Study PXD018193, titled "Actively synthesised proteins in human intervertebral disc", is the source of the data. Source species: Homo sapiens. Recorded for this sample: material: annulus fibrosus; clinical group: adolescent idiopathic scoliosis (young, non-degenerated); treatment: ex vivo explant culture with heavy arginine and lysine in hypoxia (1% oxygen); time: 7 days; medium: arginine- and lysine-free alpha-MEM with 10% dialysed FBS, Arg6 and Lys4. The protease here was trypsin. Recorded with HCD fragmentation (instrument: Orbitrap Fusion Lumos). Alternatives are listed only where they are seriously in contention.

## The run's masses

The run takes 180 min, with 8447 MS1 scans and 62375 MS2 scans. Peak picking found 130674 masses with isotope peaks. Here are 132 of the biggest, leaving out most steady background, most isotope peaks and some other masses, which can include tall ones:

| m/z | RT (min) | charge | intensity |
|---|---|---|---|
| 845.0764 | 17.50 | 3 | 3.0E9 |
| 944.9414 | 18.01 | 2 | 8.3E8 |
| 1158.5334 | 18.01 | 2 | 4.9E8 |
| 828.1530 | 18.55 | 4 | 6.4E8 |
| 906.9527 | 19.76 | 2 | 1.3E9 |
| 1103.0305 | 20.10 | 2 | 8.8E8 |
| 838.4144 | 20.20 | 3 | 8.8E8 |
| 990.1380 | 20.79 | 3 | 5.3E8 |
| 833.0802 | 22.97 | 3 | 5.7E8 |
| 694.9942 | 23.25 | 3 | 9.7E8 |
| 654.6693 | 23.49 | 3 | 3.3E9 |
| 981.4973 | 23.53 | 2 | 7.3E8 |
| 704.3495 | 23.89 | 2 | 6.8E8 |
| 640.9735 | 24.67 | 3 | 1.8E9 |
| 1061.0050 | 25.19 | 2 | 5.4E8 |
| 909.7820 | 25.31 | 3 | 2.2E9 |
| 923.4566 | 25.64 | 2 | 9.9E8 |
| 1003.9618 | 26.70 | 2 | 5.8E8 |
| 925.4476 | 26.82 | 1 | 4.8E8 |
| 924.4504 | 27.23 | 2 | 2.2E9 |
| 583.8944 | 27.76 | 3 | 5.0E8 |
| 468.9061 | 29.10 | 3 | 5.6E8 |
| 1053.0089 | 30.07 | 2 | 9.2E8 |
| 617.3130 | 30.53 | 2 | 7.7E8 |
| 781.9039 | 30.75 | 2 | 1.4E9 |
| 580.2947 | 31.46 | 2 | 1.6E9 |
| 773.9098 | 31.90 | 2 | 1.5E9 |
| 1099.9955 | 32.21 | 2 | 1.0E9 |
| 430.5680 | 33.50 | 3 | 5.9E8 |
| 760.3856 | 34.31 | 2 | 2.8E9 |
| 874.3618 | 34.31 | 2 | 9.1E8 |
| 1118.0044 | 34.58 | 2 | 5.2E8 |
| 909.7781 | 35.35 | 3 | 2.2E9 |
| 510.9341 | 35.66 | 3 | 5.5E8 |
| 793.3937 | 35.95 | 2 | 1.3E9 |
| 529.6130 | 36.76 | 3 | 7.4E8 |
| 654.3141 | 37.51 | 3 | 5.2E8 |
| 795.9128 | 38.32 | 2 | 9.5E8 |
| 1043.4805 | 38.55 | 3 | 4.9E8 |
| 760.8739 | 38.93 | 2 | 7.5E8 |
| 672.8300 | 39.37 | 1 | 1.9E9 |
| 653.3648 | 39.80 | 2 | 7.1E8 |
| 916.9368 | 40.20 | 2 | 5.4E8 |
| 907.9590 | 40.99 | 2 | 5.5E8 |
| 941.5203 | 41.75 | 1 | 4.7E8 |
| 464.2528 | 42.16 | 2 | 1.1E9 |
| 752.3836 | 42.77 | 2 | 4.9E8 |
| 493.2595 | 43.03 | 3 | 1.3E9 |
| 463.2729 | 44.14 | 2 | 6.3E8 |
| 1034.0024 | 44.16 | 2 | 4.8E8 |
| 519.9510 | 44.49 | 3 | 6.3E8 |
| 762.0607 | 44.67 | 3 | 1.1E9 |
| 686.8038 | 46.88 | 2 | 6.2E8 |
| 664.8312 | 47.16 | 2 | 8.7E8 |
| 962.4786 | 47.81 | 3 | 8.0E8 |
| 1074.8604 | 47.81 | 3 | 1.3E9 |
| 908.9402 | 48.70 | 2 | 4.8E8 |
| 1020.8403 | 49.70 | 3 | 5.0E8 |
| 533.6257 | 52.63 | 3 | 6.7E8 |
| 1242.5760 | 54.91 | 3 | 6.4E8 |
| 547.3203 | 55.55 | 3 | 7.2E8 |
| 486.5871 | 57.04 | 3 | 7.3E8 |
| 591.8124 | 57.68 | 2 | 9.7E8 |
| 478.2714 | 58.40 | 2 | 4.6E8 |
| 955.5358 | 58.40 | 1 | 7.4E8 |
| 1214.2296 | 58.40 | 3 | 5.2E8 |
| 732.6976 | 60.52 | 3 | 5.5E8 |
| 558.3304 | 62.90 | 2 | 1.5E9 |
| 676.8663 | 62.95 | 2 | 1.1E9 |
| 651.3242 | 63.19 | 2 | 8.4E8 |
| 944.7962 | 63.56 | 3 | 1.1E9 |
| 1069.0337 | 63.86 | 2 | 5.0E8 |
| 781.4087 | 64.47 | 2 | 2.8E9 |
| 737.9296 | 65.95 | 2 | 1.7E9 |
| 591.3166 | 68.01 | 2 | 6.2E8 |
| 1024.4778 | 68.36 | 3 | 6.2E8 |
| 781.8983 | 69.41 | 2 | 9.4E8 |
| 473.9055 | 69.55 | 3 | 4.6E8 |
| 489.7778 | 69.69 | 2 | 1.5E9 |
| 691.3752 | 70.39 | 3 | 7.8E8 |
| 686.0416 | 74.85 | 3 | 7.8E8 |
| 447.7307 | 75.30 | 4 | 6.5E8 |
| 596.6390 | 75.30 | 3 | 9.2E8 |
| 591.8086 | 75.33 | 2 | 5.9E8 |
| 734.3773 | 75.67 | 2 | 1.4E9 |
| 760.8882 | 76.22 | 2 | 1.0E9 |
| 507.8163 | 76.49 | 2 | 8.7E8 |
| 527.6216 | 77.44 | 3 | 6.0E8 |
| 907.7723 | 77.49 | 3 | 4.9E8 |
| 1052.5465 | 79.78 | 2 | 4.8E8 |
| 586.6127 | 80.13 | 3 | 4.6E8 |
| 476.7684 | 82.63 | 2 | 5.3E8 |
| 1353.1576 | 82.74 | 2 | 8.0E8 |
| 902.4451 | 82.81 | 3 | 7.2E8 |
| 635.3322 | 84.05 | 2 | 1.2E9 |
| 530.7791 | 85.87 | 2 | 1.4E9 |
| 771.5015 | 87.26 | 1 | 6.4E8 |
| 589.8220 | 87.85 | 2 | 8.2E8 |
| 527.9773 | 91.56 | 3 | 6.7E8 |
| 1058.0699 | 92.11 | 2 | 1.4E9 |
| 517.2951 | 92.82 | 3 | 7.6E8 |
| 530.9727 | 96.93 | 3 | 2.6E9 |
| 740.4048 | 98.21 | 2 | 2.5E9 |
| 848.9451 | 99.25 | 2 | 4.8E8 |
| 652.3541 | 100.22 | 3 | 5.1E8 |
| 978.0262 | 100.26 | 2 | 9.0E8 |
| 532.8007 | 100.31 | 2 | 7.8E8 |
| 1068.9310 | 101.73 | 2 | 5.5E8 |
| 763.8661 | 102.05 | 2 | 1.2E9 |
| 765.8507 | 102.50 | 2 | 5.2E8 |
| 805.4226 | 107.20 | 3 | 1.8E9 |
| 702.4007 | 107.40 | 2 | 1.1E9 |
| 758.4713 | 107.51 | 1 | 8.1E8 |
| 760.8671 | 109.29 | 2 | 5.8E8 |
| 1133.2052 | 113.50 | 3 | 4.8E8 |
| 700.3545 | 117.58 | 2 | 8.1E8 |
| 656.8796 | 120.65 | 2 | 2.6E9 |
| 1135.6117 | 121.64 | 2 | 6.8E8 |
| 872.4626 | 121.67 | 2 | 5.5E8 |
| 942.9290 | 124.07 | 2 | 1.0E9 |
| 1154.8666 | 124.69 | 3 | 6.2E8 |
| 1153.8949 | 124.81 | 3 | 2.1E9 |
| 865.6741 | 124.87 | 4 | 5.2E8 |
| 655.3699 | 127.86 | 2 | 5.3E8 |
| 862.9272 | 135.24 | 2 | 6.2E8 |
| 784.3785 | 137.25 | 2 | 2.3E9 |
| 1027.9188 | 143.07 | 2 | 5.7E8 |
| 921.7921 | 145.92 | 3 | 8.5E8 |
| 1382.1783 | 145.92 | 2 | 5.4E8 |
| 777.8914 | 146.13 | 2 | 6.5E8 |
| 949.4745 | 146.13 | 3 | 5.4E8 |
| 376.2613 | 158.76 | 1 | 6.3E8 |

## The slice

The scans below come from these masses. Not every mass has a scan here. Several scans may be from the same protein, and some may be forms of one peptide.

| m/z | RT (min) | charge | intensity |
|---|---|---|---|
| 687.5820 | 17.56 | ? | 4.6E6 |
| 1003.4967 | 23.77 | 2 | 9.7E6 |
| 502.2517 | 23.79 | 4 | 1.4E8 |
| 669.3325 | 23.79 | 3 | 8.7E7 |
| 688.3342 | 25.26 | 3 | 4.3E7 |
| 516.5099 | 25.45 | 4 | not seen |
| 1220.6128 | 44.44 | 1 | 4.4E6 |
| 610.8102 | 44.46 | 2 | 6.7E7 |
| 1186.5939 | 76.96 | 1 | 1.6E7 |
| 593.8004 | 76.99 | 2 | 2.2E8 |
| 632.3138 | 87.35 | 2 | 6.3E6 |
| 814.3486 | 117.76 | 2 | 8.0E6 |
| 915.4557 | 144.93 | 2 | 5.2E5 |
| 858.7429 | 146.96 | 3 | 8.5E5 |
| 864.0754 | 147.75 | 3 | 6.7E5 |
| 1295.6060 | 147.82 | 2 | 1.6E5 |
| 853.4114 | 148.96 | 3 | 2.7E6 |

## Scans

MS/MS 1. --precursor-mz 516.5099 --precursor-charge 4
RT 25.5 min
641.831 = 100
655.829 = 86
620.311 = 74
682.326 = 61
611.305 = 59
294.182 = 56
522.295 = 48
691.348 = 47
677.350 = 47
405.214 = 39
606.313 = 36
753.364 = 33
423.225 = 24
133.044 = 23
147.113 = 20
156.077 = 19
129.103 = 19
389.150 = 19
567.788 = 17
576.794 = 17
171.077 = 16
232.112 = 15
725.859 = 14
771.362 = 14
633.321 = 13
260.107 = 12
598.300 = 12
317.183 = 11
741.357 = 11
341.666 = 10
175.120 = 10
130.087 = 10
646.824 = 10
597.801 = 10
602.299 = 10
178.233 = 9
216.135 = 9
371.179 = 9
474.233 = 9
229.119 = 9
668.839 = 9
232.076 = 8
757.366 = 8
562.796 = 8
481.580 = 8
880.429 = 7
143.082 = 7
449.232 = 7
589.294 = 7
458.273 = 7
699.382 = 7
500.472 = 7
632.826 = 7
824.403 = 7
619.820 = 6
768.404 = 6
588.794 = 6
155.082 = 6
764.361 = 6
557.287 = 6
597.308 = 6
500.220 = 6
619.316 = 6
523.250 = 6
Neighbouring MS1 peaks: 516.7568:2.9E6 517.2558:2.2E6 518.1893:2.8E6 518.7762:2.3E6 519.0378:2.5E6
Marked peaks: 655.829 = b12^2, 620.311 = b11^2, 682.326 = y5, 611.305 = b11-18^2, 294.182 = y2, 522.295 = y4, 691.348 = b13^2, 405.214 = y3-18, 753.364 = y6, 423.225 = y3, 133.044 = imm C(cam), 147.113 = y1, 129.103 = y1-18, 389.150 = int. C[Carbamidomethyl]VE, 567.788 = b10-18^2, 576.794 = b10^2, 232.112 = int. C[Carbamidomethyl]V-28, 771.362 = b14^2, 260.107 = int. C[Carbamidomethyl]V, 741.357 = b6, 341.666 = y5^2, 130.087 = y1-17, 646.824 = b12-18^2, 216.135 = a2, 371.179 = b6^2, 229.119 = int. VE, 232.076 = int. AC[Carbamidomethyl], 880.429 = b7-17, 143.082 = int. AA, 449.232 = b7^2, 824.403 = y7, 155.082 = int. PG
Sequences that fit:
  [Carbamidomethyl]-SVRDPERPGTSAAC[Carbamidomethyl]VEFK (prob. 35%)
Source protein: Cartilage intermediate layer protein 2 (CILP2, Q8IUL8), if the peptide is right

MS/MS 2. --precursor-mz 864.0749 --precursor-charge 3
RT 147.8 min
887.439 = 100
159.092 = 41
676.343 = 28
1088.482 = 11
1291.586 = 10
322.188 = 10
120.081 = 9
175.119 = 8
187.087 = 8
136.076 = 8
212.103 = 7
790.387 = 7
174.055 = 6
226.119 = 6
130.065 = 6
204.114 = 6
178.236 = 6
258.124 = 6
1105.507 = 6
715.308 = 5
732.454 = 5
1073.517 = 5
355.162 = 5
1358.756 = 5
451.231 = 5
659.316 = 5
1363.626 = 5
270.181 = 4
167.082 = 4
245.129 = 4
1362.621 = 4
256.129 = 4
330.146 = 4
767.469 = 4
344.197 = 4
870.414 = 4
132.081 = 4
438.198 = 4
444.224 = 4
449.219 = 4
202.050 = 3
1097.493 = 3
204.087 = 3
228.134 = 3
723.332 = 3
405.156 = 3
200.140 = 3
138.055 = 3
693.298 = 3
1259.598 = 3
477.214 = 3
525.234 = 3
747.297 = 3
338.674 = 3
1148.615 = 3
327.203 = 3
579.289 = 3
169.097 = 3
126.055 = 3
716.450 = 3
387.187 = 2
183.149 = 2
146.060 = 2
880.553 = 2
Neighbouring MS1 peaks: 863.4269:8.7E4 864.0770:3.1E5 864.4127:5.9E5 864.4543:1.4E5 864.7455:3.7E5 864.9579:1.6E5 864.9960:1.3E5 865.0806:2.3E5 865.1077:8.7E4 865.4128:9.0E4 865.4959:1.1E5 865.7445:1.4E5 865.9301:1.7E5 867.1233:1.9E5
Marked peaks: 887.439 = y7, 159.092 = imm W, 676.343 = y5, 1088.482 = y8-17, 1291.586 = y9, 322.188 = y2, 120.081 = imm F, 175.119 = y1, 212.103 = int. PN, 790.387 = y6, 226.119 = y3^2, 258.124 = int. AW, 1105.507 = y8, 355.162 = int. PQE, 451.231 = y3, 659.316 = y5-17, 1363.626 = y10 13C, 1362.621 = y10, 256.129 = int. GTP, 870.414 = y7-17, 438.198 = b5-18, 444.224 = y7^2, 1097.493 = b11-18, 405.156 = int. WW[Dioxidation], 525.234 = b6-18, 338.674 = y5^2, 579.289 = y4, 169.097 = int. PA, 387.187 = int. TGDL
Sequences that fit:
  EGTPASWTGDLLAWW[Dioxidation]PNPQEFR (prob. 35%)
Source protein: Cartilage intermediate layer protein 2 (CILP2, Q8IUL8), if the peptide is right

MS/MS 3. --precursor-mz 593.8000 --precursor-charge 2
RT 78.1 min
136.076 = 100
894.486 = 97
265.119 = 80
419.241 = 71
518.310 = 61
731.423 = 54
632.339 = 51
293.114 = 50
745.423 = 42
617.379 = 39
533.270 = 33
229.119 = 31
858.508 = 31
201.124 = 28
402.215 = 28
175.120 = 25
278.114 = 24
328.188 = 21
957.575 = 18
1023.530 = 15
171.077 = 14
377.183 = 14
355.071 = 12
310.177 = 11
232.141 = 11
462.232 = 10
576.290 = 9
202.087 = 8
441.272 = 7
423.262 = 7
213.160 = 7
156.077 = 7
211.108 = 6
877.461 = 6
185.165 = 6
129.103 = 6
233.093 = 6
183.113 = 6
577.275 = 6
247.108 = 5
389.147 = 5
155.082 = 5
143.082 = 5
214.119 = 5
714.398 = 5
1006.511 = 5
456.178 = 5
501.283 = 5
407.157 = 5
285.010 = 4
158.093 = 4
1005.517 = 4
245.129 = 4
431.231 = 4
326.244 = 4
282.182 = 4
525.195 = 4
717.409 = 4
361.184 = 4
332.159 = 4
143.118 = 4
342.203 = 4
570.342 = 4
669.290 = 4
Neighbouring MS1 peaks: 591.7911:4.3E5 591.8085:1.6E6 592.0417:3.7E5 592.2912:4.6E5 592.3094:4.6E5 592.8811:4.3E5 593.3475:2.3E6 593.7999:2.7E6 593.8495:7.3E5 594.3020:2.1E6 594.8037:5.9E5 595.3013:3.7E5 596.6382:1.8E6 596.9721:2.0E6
Marked peaks: 136.076 = imm Y, 894.486 = y7, 265.119 = a2, 419.241 = y3, 518.310 = y4, 731.423 = y6, 293.114 = b2, 617.379 = y5, 402.215 = y3-17, 175.120 = y1, 278.114 = int. YN, 1023.530 = y8, 377.183 = int. YNV, 877.461 = y7-17, 389.147 = int. EYN-18, 214.119 = int. NV, 714.398 = y6-17, 1006.511 = y8-17, 456.178 = b3, 501.283 = y4-17, 407.157 = int. EYN, 158.093 = y1-17, 1005.517 = y8-18, 245.129 = int. PF, 669.290 = b5
Sequences that fit:
  YEYNVVPFR (prob. 99%)
Source protein: Cartilage intermediate layer protein 2 (CILP2, Q8IUL8)

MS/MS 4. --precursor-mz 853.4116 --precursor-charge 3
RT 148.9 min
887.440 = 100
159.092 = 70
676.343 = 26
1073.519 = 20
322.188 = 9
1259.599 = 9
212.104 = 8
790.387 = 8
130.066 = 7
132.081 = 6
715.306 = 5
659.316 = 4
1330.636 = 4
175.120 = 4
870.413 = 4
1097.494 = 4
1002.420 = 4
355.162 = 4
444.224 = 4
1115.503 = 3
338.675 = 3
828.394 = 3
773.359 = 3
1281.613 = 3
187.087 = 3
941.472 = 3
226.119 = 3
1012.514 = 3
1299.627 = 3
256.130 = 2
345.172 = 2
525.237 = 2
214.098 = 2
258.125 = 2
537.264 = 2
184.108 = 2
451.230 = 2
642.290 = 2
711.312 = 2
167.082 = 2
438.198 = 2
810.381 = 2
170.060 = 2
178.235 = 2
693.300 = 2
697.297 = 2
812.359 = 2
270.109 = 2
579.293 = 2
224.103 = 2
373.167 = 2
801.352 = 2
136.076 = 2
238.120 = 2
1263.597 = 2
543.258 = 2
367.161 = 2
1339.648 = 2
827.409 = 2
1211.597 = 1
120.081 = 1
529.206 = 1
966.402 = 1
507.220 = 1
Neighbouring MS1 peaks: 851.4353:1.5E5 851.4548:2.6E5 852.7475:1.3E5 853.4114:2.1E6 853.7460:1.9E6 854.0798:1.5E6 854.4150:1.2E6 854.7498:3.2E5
Marked peaks: 887.440 = y7, 159.092 = imm W, 676.343 = y5, 1073.519 = y8, 322.188 = y2, 1259.599 = y9, 212.104 = int. PN, 790.387 = y6, 659.316 = y5-17, 1330.636 = y10, 175.120 = y1, 870.413 = y7-17, 1097.494 = b11-18, 1002.420 = b10, 355.162 = int. PQE, 444.224 = y7^2, 1115.503 = b11, 338.675 = y5^2, 773.359 = y6-17, 1281.613 = b13-18, 226.119 = y3^2, 1299.627 = b13, 256.130 = int. GTP, 345.172 = int. WW-28, 525.237 = b6-18, 258.125 = int. AW, 537.264 = y8^2, 184.108 = int. PN-28, 451.230 = y3, 711.312 = b7-18, 438.198 = b5-18, 812.359 = b8-18, 270.109 = b3-18, 579.293 = y4, 373.167 = int. WW, 238.120 = int. GTP-18, 543.258 = int. PASWT, 367.161 = b4-18, 827.409 = y13-18^2, 120.081 = imm F
Sequences that fit:
  EGTPASWTGDLLAWWPNPQEFR (prob. 99%)
Source protein: Cartilage intermediate layer protein 2 (CILP2, Q8IUL8)

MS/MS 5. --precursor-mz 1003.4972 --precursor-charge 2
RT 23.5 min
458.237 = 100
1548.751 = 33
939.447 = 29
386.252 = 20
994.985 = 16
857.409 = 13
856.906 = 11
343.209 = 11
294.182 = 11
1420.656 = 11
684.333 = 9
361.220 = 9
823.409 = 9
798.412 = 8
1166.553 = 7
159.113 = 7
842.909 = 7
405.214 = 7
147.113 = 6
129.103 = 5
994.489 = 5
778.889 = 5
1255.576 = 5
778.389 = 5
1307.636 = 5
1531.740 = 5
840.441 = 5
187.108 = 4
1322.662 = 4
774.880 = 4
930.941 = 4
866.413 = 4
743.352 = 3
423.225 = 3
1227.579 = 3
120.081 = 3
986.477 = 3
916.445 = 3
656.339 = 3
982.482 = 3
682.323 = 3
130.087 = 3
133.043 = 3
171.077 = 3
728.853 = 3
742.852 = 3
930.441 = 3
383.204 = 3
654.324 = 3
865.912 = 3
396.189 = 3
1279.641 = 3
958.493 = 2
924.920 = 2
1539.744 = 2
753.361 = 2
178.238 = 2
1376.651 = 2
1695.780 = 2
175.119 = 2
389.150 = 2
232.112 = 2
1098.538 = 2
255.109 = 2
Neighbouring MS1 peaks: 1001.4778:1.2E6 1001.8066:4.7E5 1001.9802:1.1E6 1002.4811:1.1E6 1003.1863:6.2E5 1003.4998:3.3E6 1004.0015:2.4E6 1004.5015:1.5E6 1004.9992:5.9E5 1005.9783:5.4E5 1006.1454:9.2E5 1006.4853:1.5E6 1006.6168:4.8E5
Marked peaks: 458.237 = b4, 1548.751 = y14, 994.985 = precursor-17^2, 857.409 = b16^2 13C, 856.906 = b16^2, 343.209 = b3, 294.182 = y2, 684.333 = b6, 823.409 = b7-17, 1166.553 = y11, 159.113 = a2, 405.214 = y3-18, 147.113 = y1, 129.103 = y1-18, 1307.636 = b13-17, 840.441 = b7, 187.108 = b2, 1322.662 = y12, 774.880 = y14^2, 930.941 = b17^2 13C, 743.352 = b14^2 13C, 423.225 = y3, 120.081 = imm F, 656.339 = a6, 682.323 = y5, 130.087 = y1-17, 133.043 = imm C(cam), 742.852 = b14^2, 930.441 = b17^2, 383.204 = int. PER, 654.324 = b13-17^2, 753.361 = y6, 1695.780 = b16-17, 389.150 = int. C[Carbamidomethyl]VE
Sequences that fit:
  SVRDPERPGTSAAC[Carbamidomethyl]VEFK (prob. 99%)
Source protein: Cartilage intermediate layer protein 2 (CILP2, Q8IUL8)

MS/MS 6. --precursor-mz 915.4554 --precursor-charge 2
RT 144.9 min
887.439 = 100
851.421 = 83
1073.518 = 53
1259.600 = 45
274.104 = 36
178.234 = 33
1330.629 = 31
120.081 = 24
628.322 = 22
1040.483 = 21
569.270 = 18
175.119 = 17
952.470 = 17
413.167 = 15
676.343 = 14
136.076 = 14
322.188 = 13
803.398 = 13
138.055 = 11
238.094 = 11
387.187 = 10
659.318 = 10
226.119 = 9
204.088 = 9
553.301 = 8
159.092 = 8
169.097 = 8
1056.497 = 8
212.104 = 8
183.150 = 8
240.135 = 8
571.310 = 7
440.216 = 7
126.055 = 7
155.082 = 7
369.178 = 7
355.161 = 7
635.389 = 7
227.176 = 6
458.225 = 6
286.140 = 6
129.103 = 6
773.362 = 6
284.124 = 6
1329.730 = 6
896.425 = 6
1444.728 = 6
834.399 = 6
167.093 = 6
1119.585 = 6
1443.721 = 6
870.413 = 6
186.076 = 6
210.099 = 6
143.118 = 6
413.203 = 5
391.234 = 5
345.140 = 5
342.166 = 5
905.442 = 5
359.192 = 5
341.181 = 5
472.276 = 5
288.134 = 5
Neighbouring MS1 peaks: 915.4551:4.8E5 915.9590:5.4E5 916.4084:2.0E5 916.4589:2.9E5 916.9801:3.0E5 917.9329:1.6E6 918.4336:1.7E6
Compared with scan 4, the neutral mass is about 728.32 Da lighter. The peaks in common include scan 4's y1, y2, y5, y7, y8, y9 and y10. Moved by the same mass: scan 4's b10 to 274.104 (b3 here), b11 to 387.187 (b4 here), b13 to 571.310 (b6 here).
Marked peaks: 887.439 = y7, 1073.518 = y8, 1259.600 = y9, 274.104 = b3, 1330.629 = y10, 120.081 = imm F, 175.119 = y1, 676.343 = y5, 322.188 = y2, 387.187 = b4, 659.318 = y5-17, 226.119 = int. PQ, 553.301 = b6-18, 159.092 = imm W, 1056.497 = y8-17, 212.104 = int. PN, 571.310 = b6, 369.178 = b4-18, 355.161 = int. PQE, 227.176 = int. LL, 286.140 = int. GDL, 773.362 = y6-17, 1444.728 = y11 13C, 1443.721 = y11, 870.413 = y7-17, 359.192 = a4
Sequences that fit:
  TGDLLAWWPNPQEFR (prob. 99%)
Source protein: Cartilage intermediate layer protein 2 (CILP2, Q8IUL8)

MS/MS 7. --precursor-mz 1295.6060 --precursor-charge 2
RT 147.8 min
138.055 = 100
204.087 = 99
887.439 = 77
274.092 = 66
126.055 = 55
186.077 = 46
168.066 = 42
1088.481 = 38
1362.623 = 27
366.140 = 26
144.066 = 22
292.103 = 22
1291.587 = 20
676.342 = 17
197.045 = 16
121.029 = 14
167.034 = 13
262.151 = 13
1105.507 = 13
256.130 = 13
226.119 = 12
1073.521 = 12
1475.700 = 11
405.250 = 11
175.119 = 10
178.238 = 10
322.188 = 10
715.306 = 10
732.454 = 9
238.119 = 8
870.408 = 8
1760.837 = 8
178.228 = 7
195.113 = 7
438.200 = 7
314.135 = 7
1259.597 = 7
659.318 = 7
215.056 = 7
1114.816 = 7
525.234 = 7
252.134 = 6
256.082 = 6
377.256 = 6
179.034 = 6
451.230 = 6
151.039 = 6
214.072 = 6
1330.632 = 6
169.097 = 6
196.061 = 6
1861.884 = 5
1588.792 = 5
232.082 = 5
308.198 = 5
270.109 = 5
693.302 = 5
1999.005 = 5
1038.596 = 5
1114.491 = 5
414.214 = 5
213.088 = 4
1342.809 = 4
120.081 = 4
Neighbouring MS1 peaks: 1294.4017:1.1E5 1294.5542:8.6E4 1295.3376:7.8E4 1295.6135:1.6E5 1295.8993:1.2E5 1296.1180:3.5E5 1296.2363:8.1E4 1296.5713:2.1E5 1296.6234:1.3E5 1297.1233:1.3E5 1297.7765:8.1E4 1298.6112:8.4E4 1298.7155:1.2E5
Relative to scan 4, the neutral mass is about 31.98 Da heavier. The peaks in common include scan 4's y1, y2, y3, y5 and y7. Shifted by that mass: that scan's y8 to 1105.507, y9 to 1291.587, y10 to 1362.623.
Marked peaks: 887.439 = y7, 1088.481 = y8-17, 1362.623 = y10, 1291.587 = y9, 676.342 = y5, 1105.507 = y8, 256.130 = int. GTP, 1475.700 = y11, 175.119 = y1, 322.188 = y2, 238.119 = int. GTP-18, 870.408 = y7-17, 1760.837 = y14, 438.200 = b5-18, 659.318 = y5-17, 525.234 = b6-18, 451.230 = y3, 1861.884 = y15, 1588.792 = y12, 270.109 = b3-18, 120.081 = imm F
Sequences that fit:
  EGTPASWTGDLLAWW[Dioxidation]PNPQEFR (prob. 85%)
Source protein: Cartilage intermediate layer protein 2 (CILP2, Q8IUL8)

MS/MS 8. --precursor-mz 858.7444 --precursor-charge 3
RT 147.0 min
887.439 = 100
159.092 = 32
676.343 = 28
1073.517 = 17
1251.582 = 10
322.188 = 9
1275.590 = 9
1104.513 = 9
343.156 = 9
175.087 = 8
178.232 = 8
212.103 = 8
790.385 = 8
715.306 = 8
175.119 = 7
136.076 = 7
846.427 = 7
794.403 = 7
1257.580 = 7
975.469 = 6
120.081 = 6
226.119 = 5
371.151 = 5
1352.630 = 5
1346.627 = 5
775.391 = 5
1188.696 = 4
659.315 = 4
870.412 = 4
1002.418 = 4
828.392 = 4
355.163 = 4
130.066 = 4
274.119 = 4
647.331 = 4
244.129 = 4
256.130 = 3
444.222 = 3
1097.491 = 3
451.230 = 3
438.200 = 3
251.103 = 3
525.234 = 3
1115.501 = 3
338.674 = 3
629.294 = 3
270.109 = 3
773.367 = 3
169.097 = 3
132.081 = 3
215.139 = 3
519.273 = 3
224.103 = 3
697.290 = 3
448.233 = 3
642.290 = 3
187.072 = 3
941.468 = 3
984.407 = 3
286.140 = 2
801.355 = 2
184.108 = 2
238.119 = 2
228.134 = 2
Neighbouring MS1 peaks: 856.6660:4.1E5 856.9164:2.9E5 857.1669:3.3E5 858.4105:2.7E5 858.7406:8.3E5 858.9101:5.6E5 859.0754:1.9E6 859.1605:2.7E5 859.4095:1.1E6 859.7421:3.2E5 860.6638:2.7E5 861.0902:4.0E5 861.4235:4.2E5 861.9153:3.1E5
Relative to scan 4, this peptide measures about 16.00 Da heavier. Shared peaks include that scan's y3, y3^2, y5, y5^2, y6, y7, y7^2 and y8. Shifted by that mass: scan 4's y9 to 1275.590, y10 to 1346.627.
Marked peaks: 887.439 = y7, 159.092 = imm W, 676.343 = y5, 1073.517 = y8, 322.188 = y2, 1275.590 = y9, 212.103 = int. PN, 790.385 = y6, 175.119 = y1, 1257.580 = y9-18, 120.081 = imm F, 226.119 = y3^2, 1346.627 = y10, 659.315 = y5-17, 870.412 = y7-17, 1002.418 = b10, 355.163 = int. PQE, 274.119 = int. SW, 256.130 = int. GTP, 444.222 = y7^2, 1097.491 = b11-18, 451.230 = y3, 438.200 = b5-18, 525.234 = b6-18, 1115.501 = b11, 338.674 = y5^2, 629.294 = y9-18^2, 270.109 = b3-18, 169.097 = int. PA, 187.072 = b2, 984.407 = b10-18, 286.140 = int. GDL, 184.108 = int. PN-28, 238.119 = int. GTP-18
Sequences that fit:
  EGTPASWTGDLLAW[Oxidation]WPNPQEFR (prob. 90%)
Source protein: Cartilage intermediate layer protein 2 (CILP2, Q8IUL8)

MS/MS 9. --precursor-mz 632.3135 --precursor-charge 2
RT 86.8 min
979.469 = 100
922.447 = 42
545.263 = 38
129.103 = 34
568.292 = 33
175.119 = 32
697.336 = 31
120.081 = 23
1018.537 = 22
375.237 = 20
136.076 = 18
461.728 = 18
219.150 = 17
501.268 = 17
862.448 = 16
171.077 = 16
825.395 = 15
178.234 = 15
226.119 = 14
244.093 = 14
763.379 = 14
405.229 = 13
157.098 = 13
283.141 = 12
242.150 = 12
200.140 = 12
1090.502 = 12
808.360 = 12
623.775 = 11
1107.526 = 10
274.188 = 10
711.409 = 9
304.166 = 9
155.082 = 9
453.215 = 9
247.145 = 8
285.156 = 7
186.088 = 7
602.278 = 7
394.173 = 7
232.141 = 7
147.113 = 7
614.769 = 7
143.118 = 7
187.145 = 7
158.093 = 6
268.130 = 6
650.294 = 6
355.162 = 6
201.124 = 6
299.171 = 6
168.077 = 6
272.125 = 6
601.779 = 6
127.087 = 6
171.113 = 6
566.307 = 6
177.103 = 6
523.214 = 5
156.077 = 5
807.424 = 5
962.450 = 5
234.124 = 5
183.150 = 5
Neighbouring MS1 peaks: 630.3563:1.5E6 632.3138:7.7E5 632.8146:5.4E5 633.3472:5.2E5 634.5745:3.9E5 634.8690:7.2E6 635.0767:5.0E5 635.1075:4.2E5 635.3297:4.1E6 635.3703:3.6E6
Marked peaks: 979.469 = y8, 922.447 = y7, 545.263 = y9-18^2, 129.103 = a1, 568.292 = y4, 175.119 = y1, 697.336 = y5, 136.076 = imm Y, 461.728 = y7^2, 825.395 = y6, 226.119 = int. PQ, 405.229 = y3, 157.098 = b1, 283.141 = int. QGP, 1090.502 = y9-17, 808.360 = y6-17, 1107.526 = y9, 274.188 = y2, 155.082 = int. GP, 453.215 = y7-17^2, 285.156 = b2, 186.088 = int. QG, 158.093 = y1-17, 268.130 = b2-17, 355.162 = int. PQE, 127.087 = int. GP-28, 962.450 = y8-17
Sequences that fit:
  [Carbamyl]-IQGPQEYMVR (prob. 85%)
Source protein: Cartilage intermediate layer protein 2 (CILP2, Q8IUL8)

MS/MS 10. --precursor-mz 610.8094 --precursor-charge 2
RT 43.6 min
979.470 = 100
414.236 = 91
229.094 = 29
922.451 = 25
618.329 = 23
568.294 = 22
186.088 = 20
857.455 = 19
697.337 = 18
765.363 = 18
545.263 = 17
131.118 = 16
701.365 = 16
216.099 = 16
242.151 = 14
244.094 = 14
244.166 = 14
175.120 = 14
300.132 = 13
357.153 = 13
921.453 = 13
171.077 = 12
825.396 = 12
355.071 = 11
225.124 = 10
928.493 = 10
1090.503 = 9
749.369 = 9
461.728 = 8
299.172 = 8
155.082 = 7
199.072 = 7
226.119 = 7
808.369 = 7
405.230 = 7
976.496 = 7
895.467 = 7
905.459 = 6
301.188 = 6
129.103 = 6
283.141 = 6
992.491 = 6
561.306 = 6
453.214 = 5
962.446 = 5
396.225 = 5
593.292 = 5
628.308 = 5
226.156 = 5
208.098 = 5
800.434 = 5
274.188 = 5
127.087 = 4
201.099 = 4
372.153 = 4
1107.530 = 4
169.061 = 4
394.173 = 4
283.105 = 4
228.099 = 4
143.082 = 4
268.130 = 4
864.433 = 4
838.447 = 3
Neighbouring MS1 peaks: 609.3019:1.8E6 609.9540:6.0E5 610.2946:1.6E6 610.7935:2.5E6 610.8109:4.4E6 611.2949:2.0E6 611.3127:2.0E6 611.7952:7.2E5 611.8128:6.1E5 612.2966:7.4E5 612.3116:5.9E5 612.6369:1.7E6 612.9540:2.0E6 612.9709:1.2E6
Against scan 9, the neutral mass is about 43.01 Da lighter. Shared peaks include scan 9's y3, y4, y5, y6, y7, y7^2, y8 and y9. Shifted by that mass: scan 9's b2 to 242.151.
Marked peaks: 979.470 = y8, 922.451 = y7, 568.294 = y4, 697.337 = y5, 545.263 = y9-18^2, 242.151 = b2, 175.120 = y1, 825.396 = y6, 225.124 = b2-17, 1090.503 = y9-17, 461.728 = y7^2, 299.172 = b3, 808.369 = y6-17, 405.230 = y3, 283.141 = int. QGP, 453.214 = y7-17^2, 962.446 = y8-17, 396.225 = b4, 274.188 = y2, 1107.530 = y9
Sequences that fit:
  IQGPQEYMVR (prob. 99%)
Source protein: Cartilage intermediate layer protein 2 (CILP2, Q8IUL8)

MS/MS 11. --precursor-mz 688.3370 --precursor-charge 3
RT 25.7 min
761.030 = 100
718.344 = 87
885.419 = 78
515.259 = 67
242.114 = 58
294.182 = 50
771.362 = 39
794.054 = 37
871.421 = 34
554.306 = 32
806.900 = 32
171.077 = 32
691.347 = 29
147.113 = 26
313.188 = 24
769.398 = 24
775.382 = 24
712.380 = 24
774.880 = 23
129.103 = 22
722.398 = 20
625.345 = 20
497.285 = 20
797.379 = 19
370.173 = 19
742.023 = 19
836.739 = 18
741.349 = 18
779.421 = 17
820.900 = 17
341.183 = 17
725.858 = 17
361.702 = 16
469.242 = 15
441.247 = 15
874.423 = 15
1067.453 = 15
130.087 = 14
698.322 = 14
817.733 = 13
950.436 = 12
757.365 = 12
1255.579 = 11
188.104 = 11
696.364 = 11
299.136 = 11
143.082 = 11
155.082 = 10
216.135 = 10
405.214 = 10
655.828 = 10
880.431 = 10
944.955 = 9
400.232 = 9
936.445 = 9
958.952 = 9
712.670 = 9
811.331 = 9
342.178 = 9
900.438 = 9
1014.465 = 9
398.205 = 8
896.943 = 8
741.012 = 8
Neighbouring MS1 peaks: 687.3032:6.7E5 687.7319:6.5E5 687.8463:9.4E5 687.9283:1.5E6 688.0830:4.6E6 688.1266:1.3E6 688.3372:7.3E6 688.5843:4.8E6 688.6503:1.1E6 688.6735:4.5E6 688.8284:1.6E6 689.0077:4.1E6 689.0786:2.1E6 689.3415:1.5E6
Relative to scan 5, this peptide measures about 57.01 Da heavier. The peaks in common include scan 5's y1, y2 and y14^2. Moved by the same mass, divided by the ion's charge: that scan's b4 to 515.259, b6 to 741.349, b14^2 to 771.362, b16^2 to 885.419, b17^2 to 958.952.
Marked peaks: 885.419 = b16^2, 515.259 = b4, 294.182 = y2, 771.362 = b14^2, 691.347 = b13^2, 147.113 = y1, 775.382 = y14^2 13C, 774.880 = y14^2, 129.103 = y1-18, 741.349 = b6, 820.900 = b15^2, 130.087 = y1-17, 950.436 = b17-17^2, 216.135 = a2, 405.214 = y3-18, 655.828 = b12^2, 880.431 = b7-17, 400.232 = b3, 958.952 = b17^2
Sequences that fit:
  [Carbamidomethyl]-SVRDPERPGTSAAC[Carbamidomethyl]VEFK (prob. 65%)
Source protein: Cartilage intermediate layer protein 2 (CILP2, Q8IUL8), if the peptide is right

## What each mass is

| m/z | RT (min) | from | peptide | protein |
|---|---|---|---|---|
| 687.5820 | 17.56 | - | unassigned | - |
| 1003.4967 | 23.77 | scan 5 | SVRDPERPGTSAAC[Carbamidomethyl]VEFK | CILP2 |
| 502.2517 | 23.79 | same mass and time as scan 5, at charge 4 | SVRDPERPGTSAAC[Carbamidomethyl]VEFK | CILP2 |
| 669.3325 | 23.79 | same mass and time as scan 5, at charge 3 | SVRDPERPGTSAAC[Carbamidomethyl]VEFK | CILP2 |
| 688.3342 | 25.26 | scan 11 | [Carbamidomethyl]-SVRDPERPGTSAAC[Carbamidomethyl]VEFK (uncertain) | CILP2, if the peptide is right |
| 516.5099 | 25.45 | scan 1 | [Carbamidomethyl]-SVRDPERPGTSAAC[Carbamidomethyl]VEFK (only a guess) | CILP2, if the peptide is right |
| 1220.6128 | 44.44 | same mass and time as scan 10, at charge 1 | IQGPQEYMVR | CILP2 |
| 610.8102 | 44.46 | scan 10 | IQGPQEYMVR | CILP2 |
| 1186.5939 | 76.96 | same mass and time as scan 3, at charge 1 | YEYNVVPFR | CILP2 |
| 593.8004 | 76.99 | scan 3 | YEYNVVPFR | CILP2 |
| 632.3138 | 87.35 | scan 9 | [Carbamyl]-IQGPQEYMVR | CILP2 |
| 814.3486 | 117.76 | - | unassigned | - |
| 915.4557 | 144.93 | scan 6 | TGDLLAWWPNPQEFR | CILP2 |
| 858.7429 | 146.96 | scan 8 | EGTPASWTGDLLAW[Oxidation]WPNPQEFR | CILP2 |
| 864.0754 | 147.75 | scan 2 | EGTPASWTGDLLAWW[Dioxidation]PNPQEFR (only a guess) | CILP2, if the peptide is right |
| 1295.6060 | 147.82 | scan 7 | EGTPASWTGDLLAWW[Dioxidation]PNPQEFR | CILP2 |
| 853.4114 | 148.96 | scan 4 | EGTPASWTGDLLAWWPNPQEFR | CILP2 |

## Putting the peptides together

- Scans 3, 4, 5, 6, 7, 8, 9 and 10: 5 peptides of Cartilage intermediate layer protein 2 (CILP2, Q8IUL8). These scans cover residues 907-937, 945-954 and 977-994 of its 1156 residues. Scans 1, 2 and 11 may belong here too.